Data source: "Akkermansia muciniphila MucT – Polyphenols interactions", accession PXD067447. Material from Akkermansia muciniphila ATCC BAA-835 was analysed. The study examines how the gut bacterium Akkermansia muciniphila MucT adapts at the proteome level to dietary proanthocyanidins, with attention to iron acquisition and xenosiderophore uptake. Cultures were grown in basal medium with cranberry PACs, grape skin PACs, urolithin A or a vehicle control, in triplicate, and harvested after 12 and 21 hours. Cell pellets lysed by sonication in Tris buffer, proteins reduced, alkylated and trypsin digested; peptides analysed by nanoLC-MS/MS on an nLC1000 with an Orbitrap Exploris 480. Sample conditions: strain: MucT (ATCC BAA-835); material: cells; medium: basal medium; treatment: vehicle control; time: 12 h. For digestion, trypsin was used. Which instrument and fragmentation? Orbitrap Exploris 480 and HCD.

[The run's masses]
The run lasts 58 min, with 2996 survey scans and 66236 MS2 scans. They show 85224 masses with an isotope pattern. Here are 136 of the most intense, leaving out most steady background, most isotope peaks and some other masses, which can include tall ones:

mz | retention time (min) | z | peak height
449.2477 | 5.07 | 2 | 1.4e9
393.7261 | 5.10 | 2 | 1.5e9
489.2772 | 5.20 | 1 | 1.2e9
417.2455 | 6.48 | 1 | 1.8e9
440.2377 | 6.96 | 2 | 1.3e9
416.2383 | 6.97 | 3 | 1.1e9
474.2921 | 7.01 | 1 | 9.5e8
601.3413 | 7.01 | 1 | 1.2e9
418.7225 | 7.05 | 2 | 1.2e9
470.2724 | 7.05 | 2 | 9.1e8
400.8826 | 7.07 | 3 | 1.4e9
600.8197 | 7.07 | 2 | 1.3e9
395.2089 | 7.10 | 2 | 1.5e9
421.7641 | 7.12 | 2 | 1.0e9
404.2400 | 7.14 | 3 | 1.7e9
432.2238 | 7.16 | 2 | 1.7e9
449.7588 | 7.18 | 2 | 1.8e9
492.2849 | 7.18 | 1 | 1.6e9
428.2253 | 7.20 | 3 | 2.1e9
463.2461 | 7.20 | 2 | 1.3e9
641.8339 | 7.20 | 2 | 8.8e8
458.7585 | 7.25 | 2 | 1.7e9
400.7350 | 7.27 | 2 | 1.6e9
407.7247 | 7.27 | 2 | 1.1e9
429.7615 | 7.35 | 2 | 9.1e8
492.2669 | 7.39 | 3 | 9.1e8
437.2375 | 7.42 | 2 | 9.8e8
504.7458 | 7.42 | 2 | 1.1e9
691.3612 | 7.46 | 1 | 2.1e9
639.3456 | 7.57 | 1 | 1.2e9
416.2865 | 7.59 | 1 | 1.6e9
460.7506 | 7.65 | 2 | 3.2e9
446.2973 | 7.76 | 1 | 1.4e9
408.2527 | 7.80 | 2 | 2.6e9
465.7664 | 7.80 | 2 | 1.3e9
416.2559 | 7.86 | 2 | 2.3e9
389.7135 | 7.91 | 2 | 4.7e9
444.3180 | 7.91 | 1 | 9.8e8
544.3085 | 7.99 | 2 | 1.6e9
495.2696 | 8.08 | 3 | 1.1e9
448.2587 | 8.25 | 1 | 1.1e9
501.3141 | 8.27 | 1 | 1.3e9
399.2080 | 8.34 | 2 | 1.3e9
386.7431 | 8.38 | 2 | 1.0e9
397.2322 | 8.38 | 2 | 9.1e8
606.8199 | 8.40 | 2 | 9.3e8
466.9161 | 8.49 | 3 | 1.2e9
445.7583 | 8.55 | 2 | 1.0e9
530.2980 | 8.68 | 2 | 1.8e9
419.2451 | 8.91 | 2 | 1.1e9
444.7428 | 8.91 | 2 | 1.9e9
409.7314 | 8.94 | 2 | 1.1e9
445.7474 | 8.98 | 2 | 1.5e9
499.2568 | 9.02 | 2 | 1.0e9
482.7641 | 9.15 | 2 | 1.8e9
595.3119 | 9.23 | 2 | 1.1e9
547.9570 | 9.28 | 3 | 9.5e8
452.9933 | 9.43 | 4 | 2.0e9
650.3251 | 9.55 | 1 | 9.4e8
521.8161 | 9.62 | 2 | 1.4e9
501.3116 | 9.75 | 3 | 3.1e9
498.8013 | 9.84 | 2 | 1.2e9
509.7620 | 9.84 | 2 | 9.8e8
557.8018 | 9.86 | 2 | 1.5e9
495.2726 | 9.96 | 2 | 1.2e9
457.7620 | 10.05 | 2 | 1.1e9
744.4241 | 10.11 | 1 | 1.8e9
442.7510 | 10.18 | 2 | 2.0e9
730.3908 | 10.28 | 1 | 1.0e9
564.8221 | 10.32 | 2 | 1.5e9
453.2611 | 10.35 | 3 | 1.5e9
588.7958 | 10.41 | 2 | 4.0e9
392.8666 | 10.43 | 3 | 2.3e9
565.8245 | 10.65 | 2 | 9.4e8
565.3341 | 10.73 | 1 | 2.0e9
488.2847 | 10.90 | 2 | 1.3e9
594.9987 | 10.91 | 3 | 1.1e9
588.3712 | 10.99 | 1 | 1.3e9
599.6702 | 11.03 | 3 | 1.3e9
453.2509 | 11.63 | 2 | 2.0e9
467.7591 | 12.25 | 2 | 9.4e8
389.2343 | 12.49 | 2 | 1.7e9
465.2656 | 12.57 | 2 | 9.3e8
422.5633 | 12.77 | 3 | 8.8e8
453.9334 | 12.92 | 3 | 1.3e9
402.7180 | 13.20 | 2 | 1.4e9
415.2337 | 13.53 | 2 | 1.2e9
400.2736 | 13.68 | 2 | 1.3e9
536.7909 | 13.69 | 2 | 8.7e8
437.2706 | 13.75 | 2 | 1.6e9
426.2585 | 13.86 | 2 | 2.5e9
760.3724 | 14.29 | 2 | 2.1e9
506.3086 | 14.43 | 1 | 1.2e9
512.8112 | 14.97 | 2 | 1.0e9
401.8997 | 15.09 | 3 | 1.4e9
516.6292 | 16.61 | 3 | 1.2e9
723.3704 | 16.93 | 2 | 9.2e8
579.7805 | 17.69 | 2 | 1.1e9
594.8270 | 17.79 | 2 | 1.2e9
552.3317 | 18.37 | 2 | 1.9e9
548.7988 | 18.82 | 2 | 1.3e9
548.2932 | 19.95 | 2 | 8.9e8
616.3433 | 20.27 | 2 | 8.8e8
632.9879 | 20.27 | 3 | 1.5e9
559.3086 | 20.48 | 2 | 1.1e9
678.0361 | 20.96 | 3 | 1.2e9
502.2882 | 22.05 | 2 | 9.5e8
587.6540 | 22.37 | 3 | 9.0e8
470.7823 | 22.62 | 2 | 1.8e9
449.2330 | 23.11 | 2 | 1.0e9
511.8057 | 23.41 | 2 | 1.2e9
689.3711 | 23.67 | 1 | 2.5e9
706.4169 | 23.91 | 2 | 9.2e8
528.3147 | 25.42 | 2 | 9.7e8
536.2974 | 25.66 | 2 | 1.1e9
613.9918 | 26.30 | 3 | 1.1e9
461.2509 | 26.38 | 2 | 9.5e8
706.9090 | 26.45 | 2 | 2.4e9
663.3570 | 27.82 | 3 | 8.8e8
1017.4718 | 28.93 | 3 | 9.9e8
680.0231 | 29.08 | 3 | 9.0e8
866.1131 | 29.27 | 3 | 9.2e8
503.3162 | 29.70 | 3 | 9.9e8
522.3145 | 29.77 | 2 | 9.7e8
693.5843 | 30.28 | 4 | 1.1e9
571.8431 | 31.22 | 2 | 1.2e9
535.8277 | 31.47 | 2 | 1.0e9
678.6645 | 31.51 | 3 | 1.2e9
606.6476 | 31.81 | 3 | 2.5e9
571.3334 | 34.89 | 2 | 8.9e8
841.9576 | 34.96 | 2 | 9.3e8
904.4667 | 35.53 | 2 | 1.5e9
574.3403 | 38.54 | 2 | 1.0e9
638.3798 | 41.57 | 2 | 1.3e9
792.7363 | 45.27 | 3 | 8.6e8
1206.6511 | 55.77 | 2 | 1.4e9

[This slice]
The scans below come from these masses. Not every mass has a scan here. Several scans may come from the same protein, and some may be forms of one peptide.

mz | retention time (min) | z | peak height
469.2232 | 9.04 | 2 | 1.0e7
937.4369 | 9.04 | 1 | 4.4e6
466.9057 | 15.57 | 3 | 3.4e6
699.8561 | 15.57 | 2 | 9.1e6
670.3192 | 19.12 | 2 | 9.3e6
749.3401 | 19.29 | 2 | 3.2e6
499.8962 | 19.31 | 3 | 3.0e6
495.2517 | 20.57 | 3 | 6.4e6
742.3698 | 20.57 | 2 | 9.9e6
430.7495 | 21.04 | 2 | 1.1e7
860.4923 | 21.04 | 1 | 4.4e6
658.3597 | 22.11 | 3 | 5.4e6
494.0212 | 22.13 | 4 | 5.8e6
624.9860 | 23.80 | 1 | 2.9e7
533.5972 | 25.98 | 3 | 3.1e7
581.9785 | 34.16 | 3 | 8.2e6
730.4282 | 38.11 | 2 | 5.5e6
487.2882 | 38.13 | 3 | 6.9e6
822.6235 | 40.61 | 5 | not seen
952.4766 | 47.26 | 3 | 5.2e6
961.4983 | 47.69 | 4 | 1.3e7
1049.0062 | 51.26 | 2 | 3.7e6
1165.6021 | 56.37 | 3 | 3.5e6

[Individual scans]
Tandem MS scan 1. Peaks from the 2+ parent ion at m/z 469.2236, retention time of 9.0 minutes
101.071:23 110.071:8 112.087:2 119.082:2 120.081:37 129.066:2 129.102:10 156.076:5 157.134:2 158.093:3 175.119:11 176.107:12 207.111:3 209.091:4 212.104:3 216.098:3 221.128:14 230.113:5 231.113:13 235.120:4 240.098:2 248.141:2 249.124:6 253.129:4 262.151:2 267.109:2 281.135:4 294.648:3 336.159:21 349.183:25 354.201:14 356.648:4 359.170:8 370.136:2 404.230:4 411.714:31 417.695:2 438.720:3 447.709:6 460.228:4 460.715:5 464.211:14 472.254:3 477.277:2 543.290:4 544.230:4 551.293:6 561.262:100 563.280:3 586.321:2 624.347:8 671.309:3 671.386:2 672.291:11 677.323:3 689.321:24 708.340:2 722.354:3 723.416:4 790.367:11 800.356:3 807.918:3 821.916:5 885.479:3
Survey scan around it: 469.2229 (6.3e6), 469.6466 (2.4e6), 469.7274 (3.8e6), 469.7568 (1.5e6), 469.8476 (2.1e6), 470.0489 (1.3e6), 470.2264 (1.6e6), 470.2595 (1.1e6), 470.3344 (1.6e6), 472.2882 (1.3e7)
What each peak is:
mz,ion
101.071,immonium Q
112.087,immonium R-NH3
120.081,immonium F
158.093,y_1-NH3
175.119,y_1
212.104,internal-TQ-H2O
221.128,a_2
230.113,internal-TQ
231.113,b_2-H2O
249.124,b_2
262.151,y_2
281.135,y_5^2
336.159,y_6-H2O^2
349.183,y_3
359.170,b_3-H2O
464.211,y_4
544.230,y_5-NH3
561.262,y_5
671.309,y_6-H2O
672.291,y_6-NH3
689.321,y_6
790.367,y_7
Peptide: FTQPDSSR (almost certain)
From: Mannose-6-phosphate isomerase (Amuc_1245, B2URI5)

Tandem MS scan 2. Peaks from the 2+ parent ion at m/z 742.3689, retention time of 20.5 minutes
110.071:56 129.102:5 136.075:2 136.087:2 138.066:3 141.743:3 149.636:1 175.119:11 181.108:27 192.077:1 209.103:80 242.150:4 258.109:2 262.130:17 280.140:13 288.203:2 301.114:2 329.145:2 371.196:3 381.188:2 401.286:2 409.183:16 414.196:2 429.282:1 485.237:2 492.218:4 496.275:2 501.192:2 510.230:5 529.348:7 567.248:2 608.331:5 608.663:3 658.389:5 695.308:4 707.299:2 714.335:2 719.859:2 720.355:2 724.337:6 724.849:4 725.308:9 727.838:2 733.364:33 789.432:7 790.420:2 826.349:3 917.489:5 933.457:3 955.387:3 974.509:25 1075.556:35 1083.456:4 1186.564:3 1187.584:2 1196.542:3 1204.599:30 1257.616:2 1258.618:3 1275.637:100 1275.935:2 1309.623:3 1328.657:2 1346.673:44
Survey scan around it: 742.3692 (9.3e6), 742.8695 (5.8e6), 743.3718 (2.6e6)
What each peak is:
mz,ion
110.071,immonium H
175.119,y_1
181.108,a_2
209.103,b_2
242.150,internal-QL
258.109,internal-EQ
262.130,b_3-H2O
280.140,b_3
288.203,y_2
381.188,a_4
401.286,y_3
409.183,b_4
492.218,b_5-H2O
510.230,b_5
529.348,y_4
567.248,b_6
658.389,y_5
695.308,b_7
733.364,prec-H2O^2
789.432,y_6
826.349,b_8
917.489,y_7
955.387,b_9
974.509,y_8
1075.556,y_9
1083.456,b_10
1187.584,y_10-NH3
1196.542,b_11
1204.599,y_10
1257.616,y_11-H2O
1258.618,y_11-NH3
1275.637,y_11
1309.623,b_12
1328.657,y_12-H2O
1346.673,y_12
Peptide: HAAETGQMEQLIR (almost certain)
From: Mannose-6-phosphate isomerase (Amuc_1245, B2URI5)

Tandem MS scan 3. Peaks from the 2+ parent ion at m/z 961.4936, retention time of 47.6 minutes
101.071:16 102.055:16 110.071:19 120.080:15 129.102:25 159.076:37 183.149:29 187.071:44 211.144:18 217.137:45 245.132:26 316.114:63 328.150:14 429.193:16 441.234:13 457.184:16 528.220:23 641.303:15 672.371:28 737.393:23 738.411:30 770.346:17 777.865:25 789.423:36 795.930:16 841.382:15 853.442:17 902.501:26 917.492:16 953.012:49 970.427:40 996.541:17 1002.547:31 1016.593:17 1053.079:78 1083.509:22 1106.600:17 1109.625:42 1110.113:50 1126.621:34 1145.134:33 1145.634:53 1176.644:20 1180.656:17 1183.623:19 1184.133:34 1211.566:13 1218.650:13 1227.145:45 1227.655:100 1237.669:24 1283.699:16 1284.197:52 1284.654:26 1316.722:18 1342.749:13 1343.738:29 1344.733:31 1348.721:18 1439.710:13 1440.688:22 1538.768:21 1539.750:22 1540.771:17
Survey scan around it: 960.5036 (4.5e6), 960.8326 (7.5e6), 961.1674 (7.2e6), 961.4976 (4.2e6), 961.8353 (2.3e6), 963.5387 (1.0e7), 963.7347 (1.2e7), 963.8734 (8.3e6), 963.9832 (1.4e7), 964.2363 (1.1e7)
What each peak is:
mz,ion
102.055,immonium E
110.071,immonium H
328.150,b_3
429.193,a_4
457.184,b_4
528.220,b_5
641.303,b_6
1539.750,b_13
Peptide: TPEEAIAILWDYHHVK (about even) / REQAPRPPM(ox)AEPAEGLR at M+1 (less likely)
From: DUF218 domain-containing protein (Amuc_1773, B2UMN5), if the peptide is right

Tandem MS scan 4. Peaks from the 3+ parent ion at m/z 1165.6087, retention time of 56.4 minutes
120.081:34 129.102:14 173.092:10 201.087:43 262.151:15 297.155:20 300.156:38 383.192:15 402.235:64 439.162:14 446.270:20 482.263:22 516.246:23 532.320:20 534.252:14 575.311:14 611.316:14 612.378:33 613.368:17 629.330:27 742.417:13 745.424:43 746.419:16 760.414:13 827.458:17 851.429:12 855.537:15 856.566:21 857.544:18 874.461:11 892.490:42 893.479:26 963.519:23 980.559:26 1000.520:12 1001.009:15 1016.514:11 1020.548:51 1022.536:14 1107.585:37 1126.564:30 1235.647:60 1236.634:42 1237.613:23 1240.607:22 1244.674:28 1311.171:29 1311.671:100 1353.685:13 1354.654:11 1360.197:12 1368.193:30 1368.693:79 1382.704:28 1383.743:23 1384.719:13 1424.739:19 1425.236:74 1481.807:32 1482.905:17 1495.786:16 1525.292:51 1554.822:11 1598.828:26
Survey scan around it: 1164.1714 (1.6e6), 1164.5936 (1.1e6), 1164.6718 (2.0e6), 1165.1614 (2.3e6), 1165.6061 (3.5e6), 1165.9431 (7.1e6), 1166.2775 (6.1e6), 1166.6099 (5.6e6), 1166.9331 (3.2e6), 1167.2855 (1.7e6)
What each peak is:
mz,ion
120.081,immonium F
173.092,a_2
201.087,b_2
262.151,y_2
300.156,b_3
446.270,y_4
482.263,y_9^2
516.246,b_5-H2O
534.252,b_5
575.311,y_5
629.330,b_6-H2O
742.417,b_7-H2O
745.424,y_7
760.414,b_7
874.461,b_8
892.490,y_8
963.519,y_9
1000.520,b_18^2
1020.548,y_10
1107.585,y_11
1235.647,y_13
1311.171,y_25^2
1368.193,y_26^2
1368.693,y_26^2 iso1
1382.704,y_14
1424.739,y_27^2
1495.786,y_15
1525.292,b_29^2
Peptide: EAVFSILNPLMDRADVLDLFAGSGAFGLEALSR (almost certain)
From: Methyltransferase (Amuc_0475, B2UNU3)

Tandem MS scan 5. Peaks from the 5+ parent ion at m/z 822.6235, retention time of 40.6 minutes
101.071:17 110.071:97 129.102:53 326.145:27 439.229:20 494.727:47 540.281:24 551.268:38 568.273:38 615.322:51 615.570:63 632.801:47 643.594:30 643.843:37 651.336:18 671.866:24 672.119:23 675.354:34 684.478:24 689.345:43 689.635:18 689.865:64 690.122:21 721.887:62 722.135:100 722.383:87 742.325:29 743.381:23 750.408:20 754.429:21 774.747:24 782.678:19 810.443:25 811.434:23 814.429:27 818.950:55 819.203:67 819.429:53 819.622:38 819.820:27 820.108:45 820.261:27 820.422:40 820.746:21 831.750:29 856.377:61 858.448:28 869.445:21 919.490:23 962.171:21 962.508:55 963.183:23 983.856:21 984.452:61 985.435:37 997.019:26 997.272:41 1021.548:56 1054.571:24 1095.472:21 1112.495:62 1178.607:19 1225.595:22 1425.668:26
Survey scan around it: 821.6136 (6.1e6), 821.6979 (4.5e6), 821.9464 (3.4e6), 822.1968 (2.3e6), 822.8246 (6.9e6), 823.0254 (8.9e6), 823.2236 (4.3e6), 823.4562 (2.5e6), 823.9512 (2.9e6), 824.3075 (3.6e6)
What each peak is:
mz,ion
101.071,immonium Q
110.071,immonium H
326.145,b_3
439.229,b_4
494.727,b_9^2
540.281,y_4
551.268,b_10^2
568.273,b_5
632.801,b_11^2
651.336,b_18^3
689.345,b_12^2
742.325,y_6
819.203,prec-NH3^5
820.108,b_24^3
856.377,y_7
858.448,b_16^2
962.171,b_28^3
962.508,b_28^3 iso1
984.452,y_8
1095.472,y_9-NH3
1112.495,y_9
1225.595,y_10
1425.668,y_12
Peptide: STHLEPGEHLYIPAGLVHAIGAGHLIAEIQQNSDTTYR (highly likely)
From: Mannose-6-phosphate isomerase (Amuc_1245, B2URI5)

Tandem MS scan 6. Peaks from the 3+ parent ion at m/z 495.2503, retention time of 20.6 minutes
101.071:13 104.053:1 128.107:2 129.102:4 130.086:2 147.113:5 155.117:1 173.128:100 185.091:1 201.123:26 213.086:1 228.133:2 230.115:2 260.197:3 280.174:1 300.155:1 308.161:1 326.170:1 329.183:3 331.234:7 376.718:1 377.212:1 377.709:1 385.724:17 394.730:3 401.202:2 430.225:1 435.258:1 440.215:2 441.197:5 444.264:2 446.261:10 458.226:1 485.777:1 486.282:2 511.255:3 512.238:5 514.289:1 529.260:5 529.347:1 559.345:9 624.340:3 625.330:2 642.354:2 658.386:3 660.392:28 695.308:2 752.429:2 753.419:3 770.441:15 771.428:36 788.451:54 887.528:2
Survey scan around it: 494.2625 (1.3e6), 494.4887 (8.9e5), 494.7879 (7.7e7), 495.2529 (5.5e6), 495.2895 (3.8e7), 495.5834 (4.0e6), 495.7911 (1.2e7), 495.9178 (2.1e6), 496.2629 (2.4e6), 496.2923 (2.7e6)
The same neutral mass as scan 2, in a different charge state and at about the same time. Recurring here: scan 2's b_7, y_4 and y_5.
What each peak is:
mz,ion
101.071,immonium Q
104.053,immonium M
529.347,y_4
658.386,y_5
695.308,b_7
771.428,y_6-H2O
Peptide: HAAETGQMEQLIR (more likely than not) / GRRNMGFTMDGLK at M+1 (less likely)
From: Mannose-6-phosphate isomerase (Amuc_1245, B2URI5), if the peptide is right
Likely co-fragmented peptide: TVQTLDALK (2+, m/z 494.79): y_1 147.113, b_2 201.123, y_2 260.197, b_3 329.183, y_3 331.234, y_4 446.261, y_5 559.345, y_6 660.392, y_7 788.451

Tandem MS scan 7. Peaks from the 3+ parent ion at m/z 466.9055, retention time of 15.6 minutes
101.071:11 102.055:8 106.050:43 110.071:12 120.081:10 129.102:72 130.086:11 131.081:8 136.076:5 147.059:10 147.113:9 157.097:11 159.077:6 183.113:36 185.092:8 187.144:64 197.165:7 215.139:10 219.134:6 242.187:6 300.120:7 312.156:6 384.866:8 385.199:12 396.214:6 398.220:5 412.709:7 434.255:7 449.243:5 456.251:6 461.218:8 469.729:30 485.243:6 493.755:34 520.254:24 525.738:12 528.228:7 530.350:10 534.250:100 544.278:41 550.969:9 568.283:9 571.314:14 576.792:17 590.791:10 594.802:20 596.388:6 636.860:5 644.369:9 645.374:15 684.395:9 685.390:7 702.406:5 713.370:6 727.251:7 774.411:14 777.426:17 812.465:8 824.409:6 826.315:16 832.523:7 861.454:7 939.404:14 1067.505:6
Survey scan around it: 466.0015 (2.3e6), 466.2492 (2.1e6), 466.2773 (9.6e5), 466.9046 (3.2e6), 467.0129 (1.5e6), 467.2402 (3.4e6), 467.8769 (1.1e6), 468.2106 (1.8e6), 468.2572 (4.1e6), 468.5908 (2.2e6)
What each peak is:
mz,ion
102.055,immonium E
106.050,y_1
110.071,immonium H
219.134,y_2
242.187,b_2
412.709,b_7^2
461.218,b_8-NH3^2
469.729,b_8^2
525.738,b_9-NH3^2
534.250,b_9^2
590.791,b_10^2
824.409,b_7
1067.505,b_9
Peptide: KIVCNEHNEIIS (almost certain)
From: Aspartate 1-decarboxylase (panD, B2UQ48)

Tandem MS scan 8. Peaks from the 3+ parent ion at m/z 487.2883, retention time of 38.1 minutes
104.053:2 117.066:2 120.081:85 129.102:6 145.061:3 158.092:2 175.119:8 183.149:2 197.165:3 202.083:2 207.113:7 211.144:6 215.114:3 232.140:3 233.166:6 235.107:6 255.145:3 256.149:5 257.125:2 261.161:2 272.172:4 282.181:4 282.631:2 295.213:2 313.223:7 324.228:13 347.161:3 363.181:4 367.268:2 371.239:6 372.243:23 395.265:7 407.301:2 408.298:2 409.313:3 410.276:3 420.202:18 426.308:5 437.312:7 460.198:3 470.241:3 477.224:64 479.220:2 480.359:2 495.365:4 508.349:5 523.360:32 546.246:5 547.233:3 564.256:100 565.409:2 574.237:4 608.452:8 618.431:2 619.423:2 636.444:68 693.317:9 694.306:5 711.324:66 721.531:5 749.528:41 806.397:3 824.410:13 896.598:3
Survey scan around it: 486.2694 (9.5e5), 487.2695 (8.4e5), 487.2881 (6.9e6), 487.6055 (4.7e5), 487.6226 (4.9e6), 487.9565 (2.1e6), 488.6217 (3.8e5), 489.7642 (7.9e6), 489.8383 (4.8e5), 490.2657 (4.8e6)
What each peak is:
mz,ion
104.053,immonium M
117.066,internal-SG-CO
120.081,immonium F
145.061,internal-SG
158.092,y_1-NH3
175.119,y_1
183.149,internal-PL-CO
202.083,internal-SGG
207.113,internal-FS-CO
211.144,internal-PL
215.114,y_2-NH3
232.140,y_2
233.166,internal-LF-CO
235.107,internal-FS
261.161,internal-LF
282.181,internal-LAP
282.631,y_6^2
295.213,b_3-H2O
313.223,b_3
324.228,internal-PLL
347.161,y_7-H2O^2
363.181,y_3
395.265,internal-LAPL
410.276,b_4
420.202,y_4
437.312,internal-PLLL
460.198,y_5-NH3
477.224,y_5
495.365,a_5
523.360,b_5
546.246,y_6-H2O
547.233,y_6-NH3
564.256,y_6
608.452,a_6
618.431,b_6-H2O
619.423,b_6-NH3
636.444,b_6
693.317,y_7-H2O
711.324,y_7
721.531,a_7
749.528,b_7
806.397,y_8-H2O
824.410,y_8
896.598,b_8
Peptide: KLAPLLLFSGGMGR (almost certain)
From: DUF218 domain-containing protein (Amuc_1773, B2UMN5)

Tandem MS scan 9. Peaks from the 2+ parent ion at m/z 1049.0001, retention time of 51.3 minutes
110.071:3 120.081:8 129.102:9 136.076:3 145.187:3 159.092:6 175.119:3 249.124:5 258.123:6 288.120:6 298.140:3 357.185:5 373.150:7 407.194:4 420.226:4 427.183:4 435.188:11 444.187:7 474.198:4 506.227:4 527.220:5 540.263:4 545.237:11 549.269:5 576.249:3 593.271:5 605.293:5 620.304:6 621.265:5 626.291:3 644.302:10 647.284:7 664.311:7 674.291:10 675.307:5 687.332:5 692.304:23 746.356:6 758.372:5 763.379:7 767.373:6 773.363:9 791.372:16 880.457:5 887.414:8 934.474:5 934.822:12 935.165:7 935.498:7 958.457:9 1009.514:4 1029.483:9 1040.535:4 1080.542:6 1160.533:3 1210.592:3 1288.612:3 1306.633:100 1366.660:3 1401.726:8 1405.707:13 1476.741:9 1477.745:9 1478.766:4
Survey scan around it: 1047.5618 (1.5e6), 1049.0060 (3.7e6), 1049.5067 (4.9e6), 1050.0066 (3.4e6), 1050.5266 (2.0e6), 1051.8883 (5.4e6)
What each peak is:
mz,ion
120.081,immonium F
129.102,y_1-H2O
159.092,immonium W
249.124,b_2
258.123,internal-WA
288.120,internal-TGE
298.140,internal-PEA
373.150,internal-GEW
407.194,a_4
420.226,y_4
427.183,internal-PEAE
435.188,b_4
444.187,internal-GEWA
474.198,internal-TGEW
540.263,internal-PEAEL
549.269,y_5
593.271,a_5
605.293,y_11^2
620.304,y_6
621.265,b_5
664.311,a_6
674.291,b_6-H2O
687.332,internal-PEAELF
692.304,b_6
763.379,a_7
767.373,y_7
773.363,b_7-H2O
791.372,b_7
880.457,y_8
1009.514,y_9
1080.542,y_10
1288.612,y_12-H2O
1306.633,y_12
1405.707,y_13
1476.741,y_14
1477.745,y_14 iso1
Peptide: FTGEWAVPEAELFAEAAMK (almost certain)
From: DUF218 domain-containing protein (Amuc_1773, B2UMN5)

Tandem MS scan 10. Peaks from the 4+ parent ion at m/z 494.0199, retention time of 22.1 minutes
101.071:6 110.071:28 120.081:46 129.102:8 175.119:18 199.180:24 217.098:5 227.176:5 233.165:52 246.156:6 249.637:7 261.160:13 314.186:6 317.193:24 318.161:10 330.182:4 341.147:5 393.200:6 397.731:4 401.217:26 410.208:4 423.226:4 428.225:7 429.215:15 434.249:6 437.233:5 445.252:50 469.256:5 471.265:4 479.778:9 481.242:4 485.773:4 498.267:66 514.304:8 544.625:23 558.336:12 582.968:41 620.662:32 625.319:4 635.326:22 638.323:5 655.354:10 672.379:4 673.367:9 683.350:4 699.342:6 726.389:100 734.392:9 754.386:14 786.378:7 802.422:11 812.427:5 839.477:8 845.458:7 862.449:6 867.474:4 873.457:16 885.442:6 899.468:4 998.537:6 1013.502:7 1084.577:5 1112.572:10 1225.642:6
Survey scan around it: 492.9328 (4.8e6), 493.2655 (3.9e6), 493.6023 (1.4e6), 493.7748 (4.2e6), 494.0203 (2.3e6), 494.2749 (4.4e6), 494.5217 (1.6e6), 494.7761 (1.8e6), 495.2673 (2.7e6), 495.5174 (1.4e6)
What each peak is:
mz,ion
101.071,immonium Q
110.071,immonium H
175.119,y_1
199.180,a_2
227.176,b_2
249.637,y_4^2
401.217,y_3
481.242,y_4-NH3
498.267,y_4
544.625,y_14^3
582.968,y_15^3
620.662,y_16^3
635.326,y_5
734.392,y_6
812.427,b_7
862.449,y_7
Peptide: ILDARENLSVQVHPPER (almost certain)
From: Mannose-6-phosphate isomerase (Amuc_1245, B2URI5)

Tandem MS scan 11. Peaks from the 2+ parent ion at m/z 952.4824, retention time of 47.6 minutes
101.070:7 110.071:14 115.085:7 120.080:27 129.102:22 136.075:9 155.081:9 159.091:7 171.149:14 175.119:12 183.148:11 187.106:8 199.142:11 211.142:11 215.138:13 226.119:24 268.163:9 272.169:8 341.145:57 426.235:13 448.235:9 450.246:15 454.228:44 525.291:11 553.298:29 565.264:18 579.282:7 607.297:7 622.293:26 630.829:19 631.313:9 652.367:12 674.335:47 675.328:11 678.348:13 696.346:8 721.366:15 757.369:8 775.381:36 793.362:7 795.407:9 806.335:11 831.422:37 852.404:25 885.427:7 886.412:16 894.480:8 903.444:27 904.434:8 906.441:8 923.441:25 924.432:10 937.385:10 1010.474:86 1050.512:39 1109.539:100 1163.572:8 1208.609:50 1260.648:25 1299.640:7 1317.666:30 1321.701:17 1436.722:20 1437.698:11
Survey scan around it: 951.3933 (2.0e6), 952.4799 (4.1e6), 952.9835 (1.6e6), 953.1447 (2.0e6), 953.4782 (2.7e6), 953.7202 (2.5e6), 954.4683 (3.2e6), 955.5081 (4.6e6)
What each peak is:
mz,ion
101.070,immonium Q
120.080,immonium F
175.119,y_1
183.148,internal-LP-CO
187.106,internal-VS
211.142,internal-LP
215.138,a_2
226.119,internal-PQ
341.145,internal-PQD
450.246,y_3
454.228,internal-LPQD
553.298,internal-PQDLV
622.293,y_5
652.367,internal-PQDLVV
678.348,b_6-H2O
721.366,y_6
831.422,y_15^2
852.404,y_7
923.441,y_8
1010.474,y_9
1109.539,y_10
1208.609,y_11
1321.701,y_12
1436.722,y_13
1437.698,b_14-NH3
Peptide: ELPQDLVVSAMVGDFQR (almost certain)
From: DUF218 domain-containing protein (Amuc_1773, B2UMN5)
Likely co-fragmented peptide: VVSSAYADLGFDVDVGPLFQTPEETAK (3+, m/z 952.47): b_2 199.142, y_6 674.335, y_7 775.381, y_8 903.444, y_9 1050.512, y_11 1260.648, y_12 1317.666

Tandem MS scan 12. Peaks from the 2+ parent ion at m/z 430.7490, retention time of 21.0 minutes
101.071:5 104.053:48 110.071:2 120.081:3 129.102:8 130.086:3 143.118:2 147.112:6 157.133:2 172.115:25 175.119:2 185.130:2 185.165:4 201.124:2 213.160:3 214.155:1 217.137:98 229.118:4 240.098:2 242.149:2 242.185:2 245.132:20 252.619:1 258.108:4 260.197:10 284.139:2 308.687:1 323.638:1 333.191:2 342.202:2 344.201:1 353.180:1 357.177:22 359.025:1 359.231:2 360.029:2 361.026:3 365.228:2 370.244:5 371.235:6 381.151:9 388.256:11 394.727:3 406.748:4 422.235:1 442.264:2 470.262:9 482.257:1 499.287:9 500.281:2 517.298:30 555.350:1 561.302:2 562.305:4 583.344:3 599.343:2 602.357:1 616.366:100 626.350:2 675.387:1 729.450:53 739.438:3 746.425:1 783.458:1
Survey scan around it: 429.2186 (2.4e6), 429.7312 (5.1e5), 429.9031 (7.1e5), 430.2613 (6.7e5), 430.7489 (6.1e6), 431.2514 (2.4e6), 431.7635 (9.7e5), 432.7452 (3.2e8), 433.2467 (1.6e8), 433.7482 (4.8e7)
What each peak is:
mz,ion
101.071,immonium Q
104.053,immonium M
129.102,y_1-H2O
130.086,y_1-NH3
147.112,y_1
185.165,internal-LV-CO
201.124,internal-VE-CO
213.160,internal-LV
214.155,internal-QL-CO
217.137,a_2
229.118,internal-VE
240.098,internal-EQ-H2O
242.149,internal-QL
242.185,y_2-H2O
245.132,b_2
258.108,internal-EQ
260.197,y_2
308.687,y_5^2
342.202,internal-LVE
344.201,b_3
357.177,internal-VEQ
365.228,y_6^2
370.244,y_3-H2O
388.256,y_3
422.235,prec-NH3^2
470.262,internal-LVEQ
499.287,y_4-H2O
517.298,y_4
599.343,y_5-NH3
616.366,y_5
729.450,y_6
Peptide: MLVEQLK (almost certain)
From: Aspartate 1-decarboxylase (panD, B2UQ48)

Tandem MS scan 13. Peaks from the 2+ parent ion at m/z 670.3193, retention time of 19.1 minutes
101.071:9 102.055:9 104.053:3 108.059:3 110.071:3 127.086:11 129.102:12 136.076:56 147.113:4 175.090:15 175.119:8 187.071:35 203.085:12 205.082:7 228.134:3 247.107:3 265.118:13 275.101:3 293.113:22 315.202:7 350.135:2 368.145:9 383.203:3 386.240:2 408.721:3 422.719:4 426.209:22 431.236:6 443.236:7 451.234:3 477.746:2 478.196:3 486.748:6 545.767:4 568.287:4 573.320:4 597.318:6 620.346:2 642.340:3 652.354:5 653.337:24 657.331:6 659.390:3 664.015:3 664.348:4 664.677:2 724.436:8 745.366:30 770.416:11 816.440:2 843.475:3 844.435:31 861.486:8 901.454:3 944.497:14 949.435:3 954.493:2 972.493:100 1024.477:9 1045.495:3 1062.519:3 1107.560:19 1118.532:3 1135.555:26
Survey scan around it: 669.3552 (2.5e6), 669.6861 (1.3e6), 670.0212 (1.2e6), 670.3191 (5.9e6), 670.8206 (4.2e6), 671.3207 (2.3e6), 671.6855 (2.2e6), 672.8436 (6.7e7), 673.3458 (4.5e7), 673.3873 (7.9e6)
What each peak is:
mz,ion
101.071,immonium Q
102.055,immonium E
104.053,immonium M
136.076,immonium Y
175.090,a_2
187.071,y_2-H2O
203.085,b_2
205.082,y_2
228.134,internal-VQ
265.118,internal-YE-CO
275.101,internal-YE-H2O
293.113,internal-YE
350.135,y_3-H2O
368.145,y_3
422.719,b_8^2
477.746,b_9-H2O^2
478.196,y_4-H2O
486.748,b_9^2
568.287,b_10^2
573.320,b_5
745.366,b_7
816.440,a_8
844.435,b_8
944.497,a_9
972.493,b_9
1024.477,y_9
1107.560,a_10
1118.532,b_10-NH3
1135.555,b_10
Peptide: AMITRGDVQYEG (almost certain)
From: Aspartate 1-decarboxylase (panD, B2UQ48)

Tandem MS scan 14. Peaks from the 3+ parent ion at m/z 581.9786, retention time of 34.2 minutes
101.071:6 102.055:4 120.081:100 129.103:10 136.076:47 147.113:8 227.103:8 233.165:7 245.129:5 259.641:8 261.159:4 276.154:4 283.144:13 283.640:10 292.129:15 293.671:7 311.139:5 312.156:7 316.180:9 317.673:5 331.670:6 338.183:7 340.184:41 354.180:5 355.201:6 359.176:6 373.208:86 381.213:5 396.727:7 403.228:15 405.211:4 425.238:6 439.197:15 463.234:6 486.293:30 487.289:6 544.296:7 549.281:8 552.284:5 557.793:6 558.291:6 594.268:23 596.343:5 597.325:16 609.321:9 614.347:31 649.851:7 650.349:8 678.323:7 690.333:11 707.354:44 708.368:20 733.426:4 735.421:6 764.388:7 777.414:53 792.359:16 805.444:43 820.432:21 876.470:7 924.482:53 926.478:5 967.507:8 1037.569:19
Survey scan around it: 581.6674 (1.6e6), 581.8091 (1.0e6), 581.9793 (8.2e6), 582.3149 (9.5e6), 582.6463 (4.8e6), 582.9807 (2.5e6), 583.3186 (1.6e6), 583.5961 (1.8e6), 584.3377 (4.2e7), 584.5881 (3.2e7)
What each peak is:
mz,ion
101.071,immonium Q
102.055,immonium E
120.081,immonium F
129.103,y_1-H2O
136.076,immonium Y
147.113,y_1
227.103,internal-PE
233.165,internal-LF-CO
245.129,internal-ML
261.159,internal-LF
276.154,y_2
283.144,internal-FY-CO
292.129,internal-YQ
311.139,internal-FY
340.184,internal-LPE
354.180,b_6^2
355.201,y_3-H2O
359.176,internal-NML
373.208,y_3
405.211,internal-YQL
439.197,internal-FYQ
463.234,b_4
486.293,y_4
552.284,internal-LFYQ
594.268,b_5
596.343,y_5-H2O
597.325,y_5-NH3
614.347,y_5
690.333,b_6-NH3
707.354,b_6
777.414,y_6
820.432,b_7
924.482,y_7
967.507,b_8
1037.569,y_8
Peptide: YGKNMLLFYQLPEK (almost certain)
From: Methyltransferase (Amuc_0475, B2UNU3)
Likely co-fragmented peptide: IHSPNENFPVDLFSK (3+, m/z 581.96): b_3 338.183, y_3 381.213, b_5 549.281, y_5 609.321, b_6 678.323, b_7 792.359, y_7 805.444

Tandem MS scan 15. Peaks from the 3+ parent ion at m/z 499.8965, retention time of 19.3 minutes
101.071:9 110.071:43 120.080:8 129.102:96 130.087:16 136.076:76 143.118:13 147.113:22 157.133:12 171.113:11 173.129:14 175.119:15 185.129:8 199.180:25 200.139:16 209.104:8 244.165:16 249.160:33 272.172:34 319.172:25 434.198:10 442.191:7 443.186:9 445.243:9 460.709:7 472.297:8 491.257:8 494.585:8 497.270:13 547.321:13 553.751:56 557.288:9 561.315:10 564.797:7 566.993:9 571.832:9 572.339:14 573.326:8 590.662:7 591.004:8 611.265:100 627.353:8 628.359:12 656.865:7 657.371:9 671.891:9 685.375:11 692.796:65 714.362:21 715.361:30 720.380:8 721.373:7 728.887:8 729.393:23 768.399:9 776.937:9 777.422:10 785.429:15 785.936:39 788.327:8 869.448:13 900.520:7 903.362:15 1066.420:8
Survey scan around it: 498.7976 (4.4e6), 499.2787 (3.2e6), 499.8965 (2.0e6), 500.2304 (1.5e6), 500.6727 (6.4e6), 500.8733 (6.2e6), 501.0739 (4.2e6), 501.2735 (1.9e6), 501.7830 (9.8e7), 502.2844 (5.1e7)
What each peak is:
mz,ion
136.076,immonium Y
175.119,y_1
249.160,a_2
319.172,y_3
434.198,y_4
460.709,y_8^2
553.751,y_9^2
611.265,y_10^2
692.796,y_11^2
Peptide: LYDWNRTDDSGR (almost certain)
From: Mannose-6-phosphate isomerase (Amuc_1245, B2URI5)

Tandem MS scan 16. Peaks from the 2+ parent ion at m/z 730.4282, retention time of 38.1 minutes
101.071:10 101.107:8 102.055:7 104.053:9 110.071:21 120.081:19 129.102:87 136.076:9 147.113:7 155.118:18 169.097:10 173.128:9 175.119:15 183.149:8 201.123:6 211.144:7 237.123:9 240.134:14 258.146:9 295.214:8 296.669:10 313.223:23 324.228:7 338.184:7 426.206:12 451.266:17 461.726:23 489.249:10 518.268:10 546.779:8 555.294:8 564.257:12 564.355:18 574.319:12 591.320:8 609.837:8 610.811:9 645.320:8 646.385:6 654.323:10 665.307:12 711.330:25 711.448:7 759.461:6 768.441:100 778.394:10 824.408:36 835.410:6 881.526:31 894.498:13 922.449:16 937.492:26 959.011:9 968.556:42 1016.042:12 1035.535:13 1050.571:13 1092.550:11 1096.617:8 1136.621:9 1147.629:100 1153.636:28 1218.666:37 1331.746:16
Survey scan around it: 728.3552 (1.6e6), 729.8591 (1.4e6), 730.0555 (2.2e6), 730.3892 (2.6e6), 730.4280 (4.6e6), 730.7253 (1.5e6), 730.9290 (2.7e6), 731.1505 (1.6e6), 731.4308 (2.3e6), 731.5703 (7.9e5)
The same neutral mass as scan 8, in a different charge state and at about the same time. Shared peaks include that scan's b_3, y_1, y_6, y_7 and y_8.
What each peak is:
mz,ion
101.107,a_1
104.053,immonium M
120.081,immonium F
175.119,y_1
295.214,b_3-H2O
313.223,b_3
324.228,internal-PLL
564.257,y_6
574.319,y_11^2
609.837,y_12^2
711.330,y_7
824.408,y_8
937.492,y_9
1050.571,y_10
1147.629,y_11
1218.666,y_12
1331.746,y_13
Peptide: KLAPLLLFSGGMGR (almost certain)
From: DUF218 domain-containing protein (Amuc_1773, B2UMN5)
Likely co-fragmented peptide: KEPVHMEALGQSLGFILYR (3+, m/z 730.06): b_2 258.146, y_2 338.184, y_3 451.266, y_4 564.355, b_5 591.320, y_6 768.441, y_7 881.526, b_8 922.449, y_8 968.556, b_9 1035.535, b_10 1092.550, y_9 1096.617, y_10 1153.636

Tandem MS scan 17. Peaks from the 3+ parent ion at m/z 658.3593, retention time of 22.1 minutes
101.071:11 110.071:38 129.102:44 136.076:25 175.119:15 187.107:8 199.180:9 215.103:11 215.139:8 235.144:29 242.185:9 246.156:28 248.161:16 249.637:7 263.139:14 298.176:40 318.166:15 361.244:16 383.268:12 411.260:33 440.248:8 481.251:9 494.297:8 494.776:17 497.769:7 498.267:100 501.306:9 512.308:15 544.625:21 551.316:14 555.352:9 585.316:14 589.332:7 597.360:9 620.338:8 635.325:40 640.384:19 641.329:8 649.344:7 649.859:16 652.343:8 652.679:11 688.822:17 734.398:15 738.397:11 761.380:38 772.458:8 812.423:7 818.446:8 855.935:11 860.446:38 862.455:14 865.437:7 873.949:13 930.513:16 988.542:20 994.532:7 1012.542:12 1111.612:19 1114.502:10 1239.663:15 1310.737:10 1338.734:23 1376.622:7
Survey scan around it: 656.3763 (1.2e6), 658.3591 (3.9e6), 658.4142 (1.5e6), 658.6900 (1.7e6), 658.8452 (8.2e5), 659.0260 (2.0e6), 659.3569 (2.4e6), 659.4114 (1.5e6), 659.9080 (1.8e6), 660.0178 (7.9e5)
The same neutral mass as scan 10, at another charge and at about the same time. The peaks in common include scan 10's b_7, y_1, y_4, y_4^2, y_5, y_6, y_7 and y_14^3.
What each peak is:
mz,ion
101.071,immonium Q
110.071,immonium H
175.119,y_1
199.180,a_2
249.637,y_4^2
318.166,y_5^2
497.769,b_9-H2O^2
498.267,y_4
544.625,y_14^3
620.338,b_11^2
635.325,y_5
652.679,prec-NH3^3
734.398,y_6
738.397,b_13^2
812.423,b_7
862.455,y_7
865.437,y_15-NH3^2
873.949,y_15^2
994.532,b_9-H2O
1012.542,b_9
1111.612,b_10
1239.663,b_11
1310.737,a_12
1338.734,b_12
Peptide: ILDARENLSVQVHPPER (almost certain)
From: Mannose-6-phosphate isomerase (Amuc_1245, B2URI5)

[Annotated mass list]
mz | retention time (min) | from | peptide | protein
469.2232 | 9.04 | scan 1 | FTQPDSSR | Mannose-6-phosphate isomerase (B2URI5)
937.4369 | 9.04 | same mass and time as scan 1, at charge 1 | FTQPDSSR | Mannose-6-phosphate isomerase (B2URI5)
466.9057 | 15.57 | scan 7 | KIVCNEHNEIIS | panD
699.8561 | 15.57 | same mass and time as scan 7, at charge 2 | KIVCNEHNEIIS | panD
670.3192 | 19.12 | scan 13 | AMITRGDVQYEG | panD
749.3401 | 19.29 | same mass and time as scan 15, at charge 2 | LYDWNRTDDSGR | Mannose-6-phosphate isomerase (B2URI5)
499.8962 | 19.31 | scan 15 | LYDWNRTDDSGR | Mannose-6-phosphate isomerase (B2URI5)
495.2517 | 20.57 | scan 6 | HAAETGQMEQLIR (uncertain) | Mannose-6-phosphate isomerase (B2URI5), if the peptide is right
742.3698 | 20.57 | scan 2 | HAAETGQMEQLIR | Mannose-6-phosphate isomerase (B2URI5)
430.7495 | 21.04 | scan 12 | MLVEQLK | panD
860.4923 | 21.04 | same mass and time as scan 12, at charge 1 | MLVEQLK | panD
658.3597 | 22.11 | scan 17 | ILDARENLSVQVHPPER | Mannose-6-phosphate isomerase (B2URI5)
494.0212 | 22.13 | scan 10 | ILDARENLSVQVHPPER | Mannose-6-phosphate isomerase (B2URI5)
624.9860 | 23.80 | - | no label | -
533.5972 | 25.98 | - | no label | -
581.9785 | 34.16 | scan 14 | YGKNMLLFYQLPEK | Methyltransferase (B2UNU3)
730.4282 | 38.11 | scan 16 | KLAPLLLFSGGMGR | DUF218 domain-containing protein (B2UMN5)
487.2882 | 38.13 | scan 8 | KLAPLLLFSGGMGR | DUF218 domain-containing protein (B2UMN5)
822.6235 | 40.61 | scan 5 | STHLEPGEHLYIPAGLVHAIGAGHLIAEIQQNSDTTYR | Mannose-6-phosphate isomerase (B2URI5)
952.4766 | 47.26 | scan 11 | ELPQDLVVSAMVGDFQR | DUF218 domain-containing protein (B2UMN5)
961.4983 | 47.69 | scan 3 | TPEEAIAILWDYHHVK (uncertain) | DUF218 domain-containing protein (B2UMN5), if the peptide is right
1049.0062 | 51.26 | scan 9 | FTGEWAVPEAELFAEAAMK | DUF218 domain-containing protein (B2UMN5)
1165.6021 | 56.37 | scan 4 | EAVFSILNPLMDRADVLDLFAGSGAFGLEALSR | Methyltransferase (B2UNU3)

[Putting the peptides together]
- Scans 1, 2, 5, 10, 15 and 17: 5 peptides of Mannose-6-phosphate isomerase (Amuc_1245, B2URI5). These scans cover residues 89-105, 145-207 and 252-259 of its 306 residues. Scan 6 may belong here too.
- Scans 4 and 14: 2 peptides of Methyltransferase (Amuc_0475, B2UNU3). These scans cover residues 29-61 and 178-191 of its 191 residues.
- Scans 7, 12 and 13: 3 peptides of Aspartate 1-decarboxylase (panD, B2UQ48). These scans cover residues 1-7, 13-24 and 101-112 of its 112 residues.
- Scans 8, 9, 11 and 16: 3 peptides of DUF218 domain-containing protein (Amuc_1773, B2UMN5). These scans cover residues 47-79 and 159-175 of its 220 residues. Scan 3 may belong here too.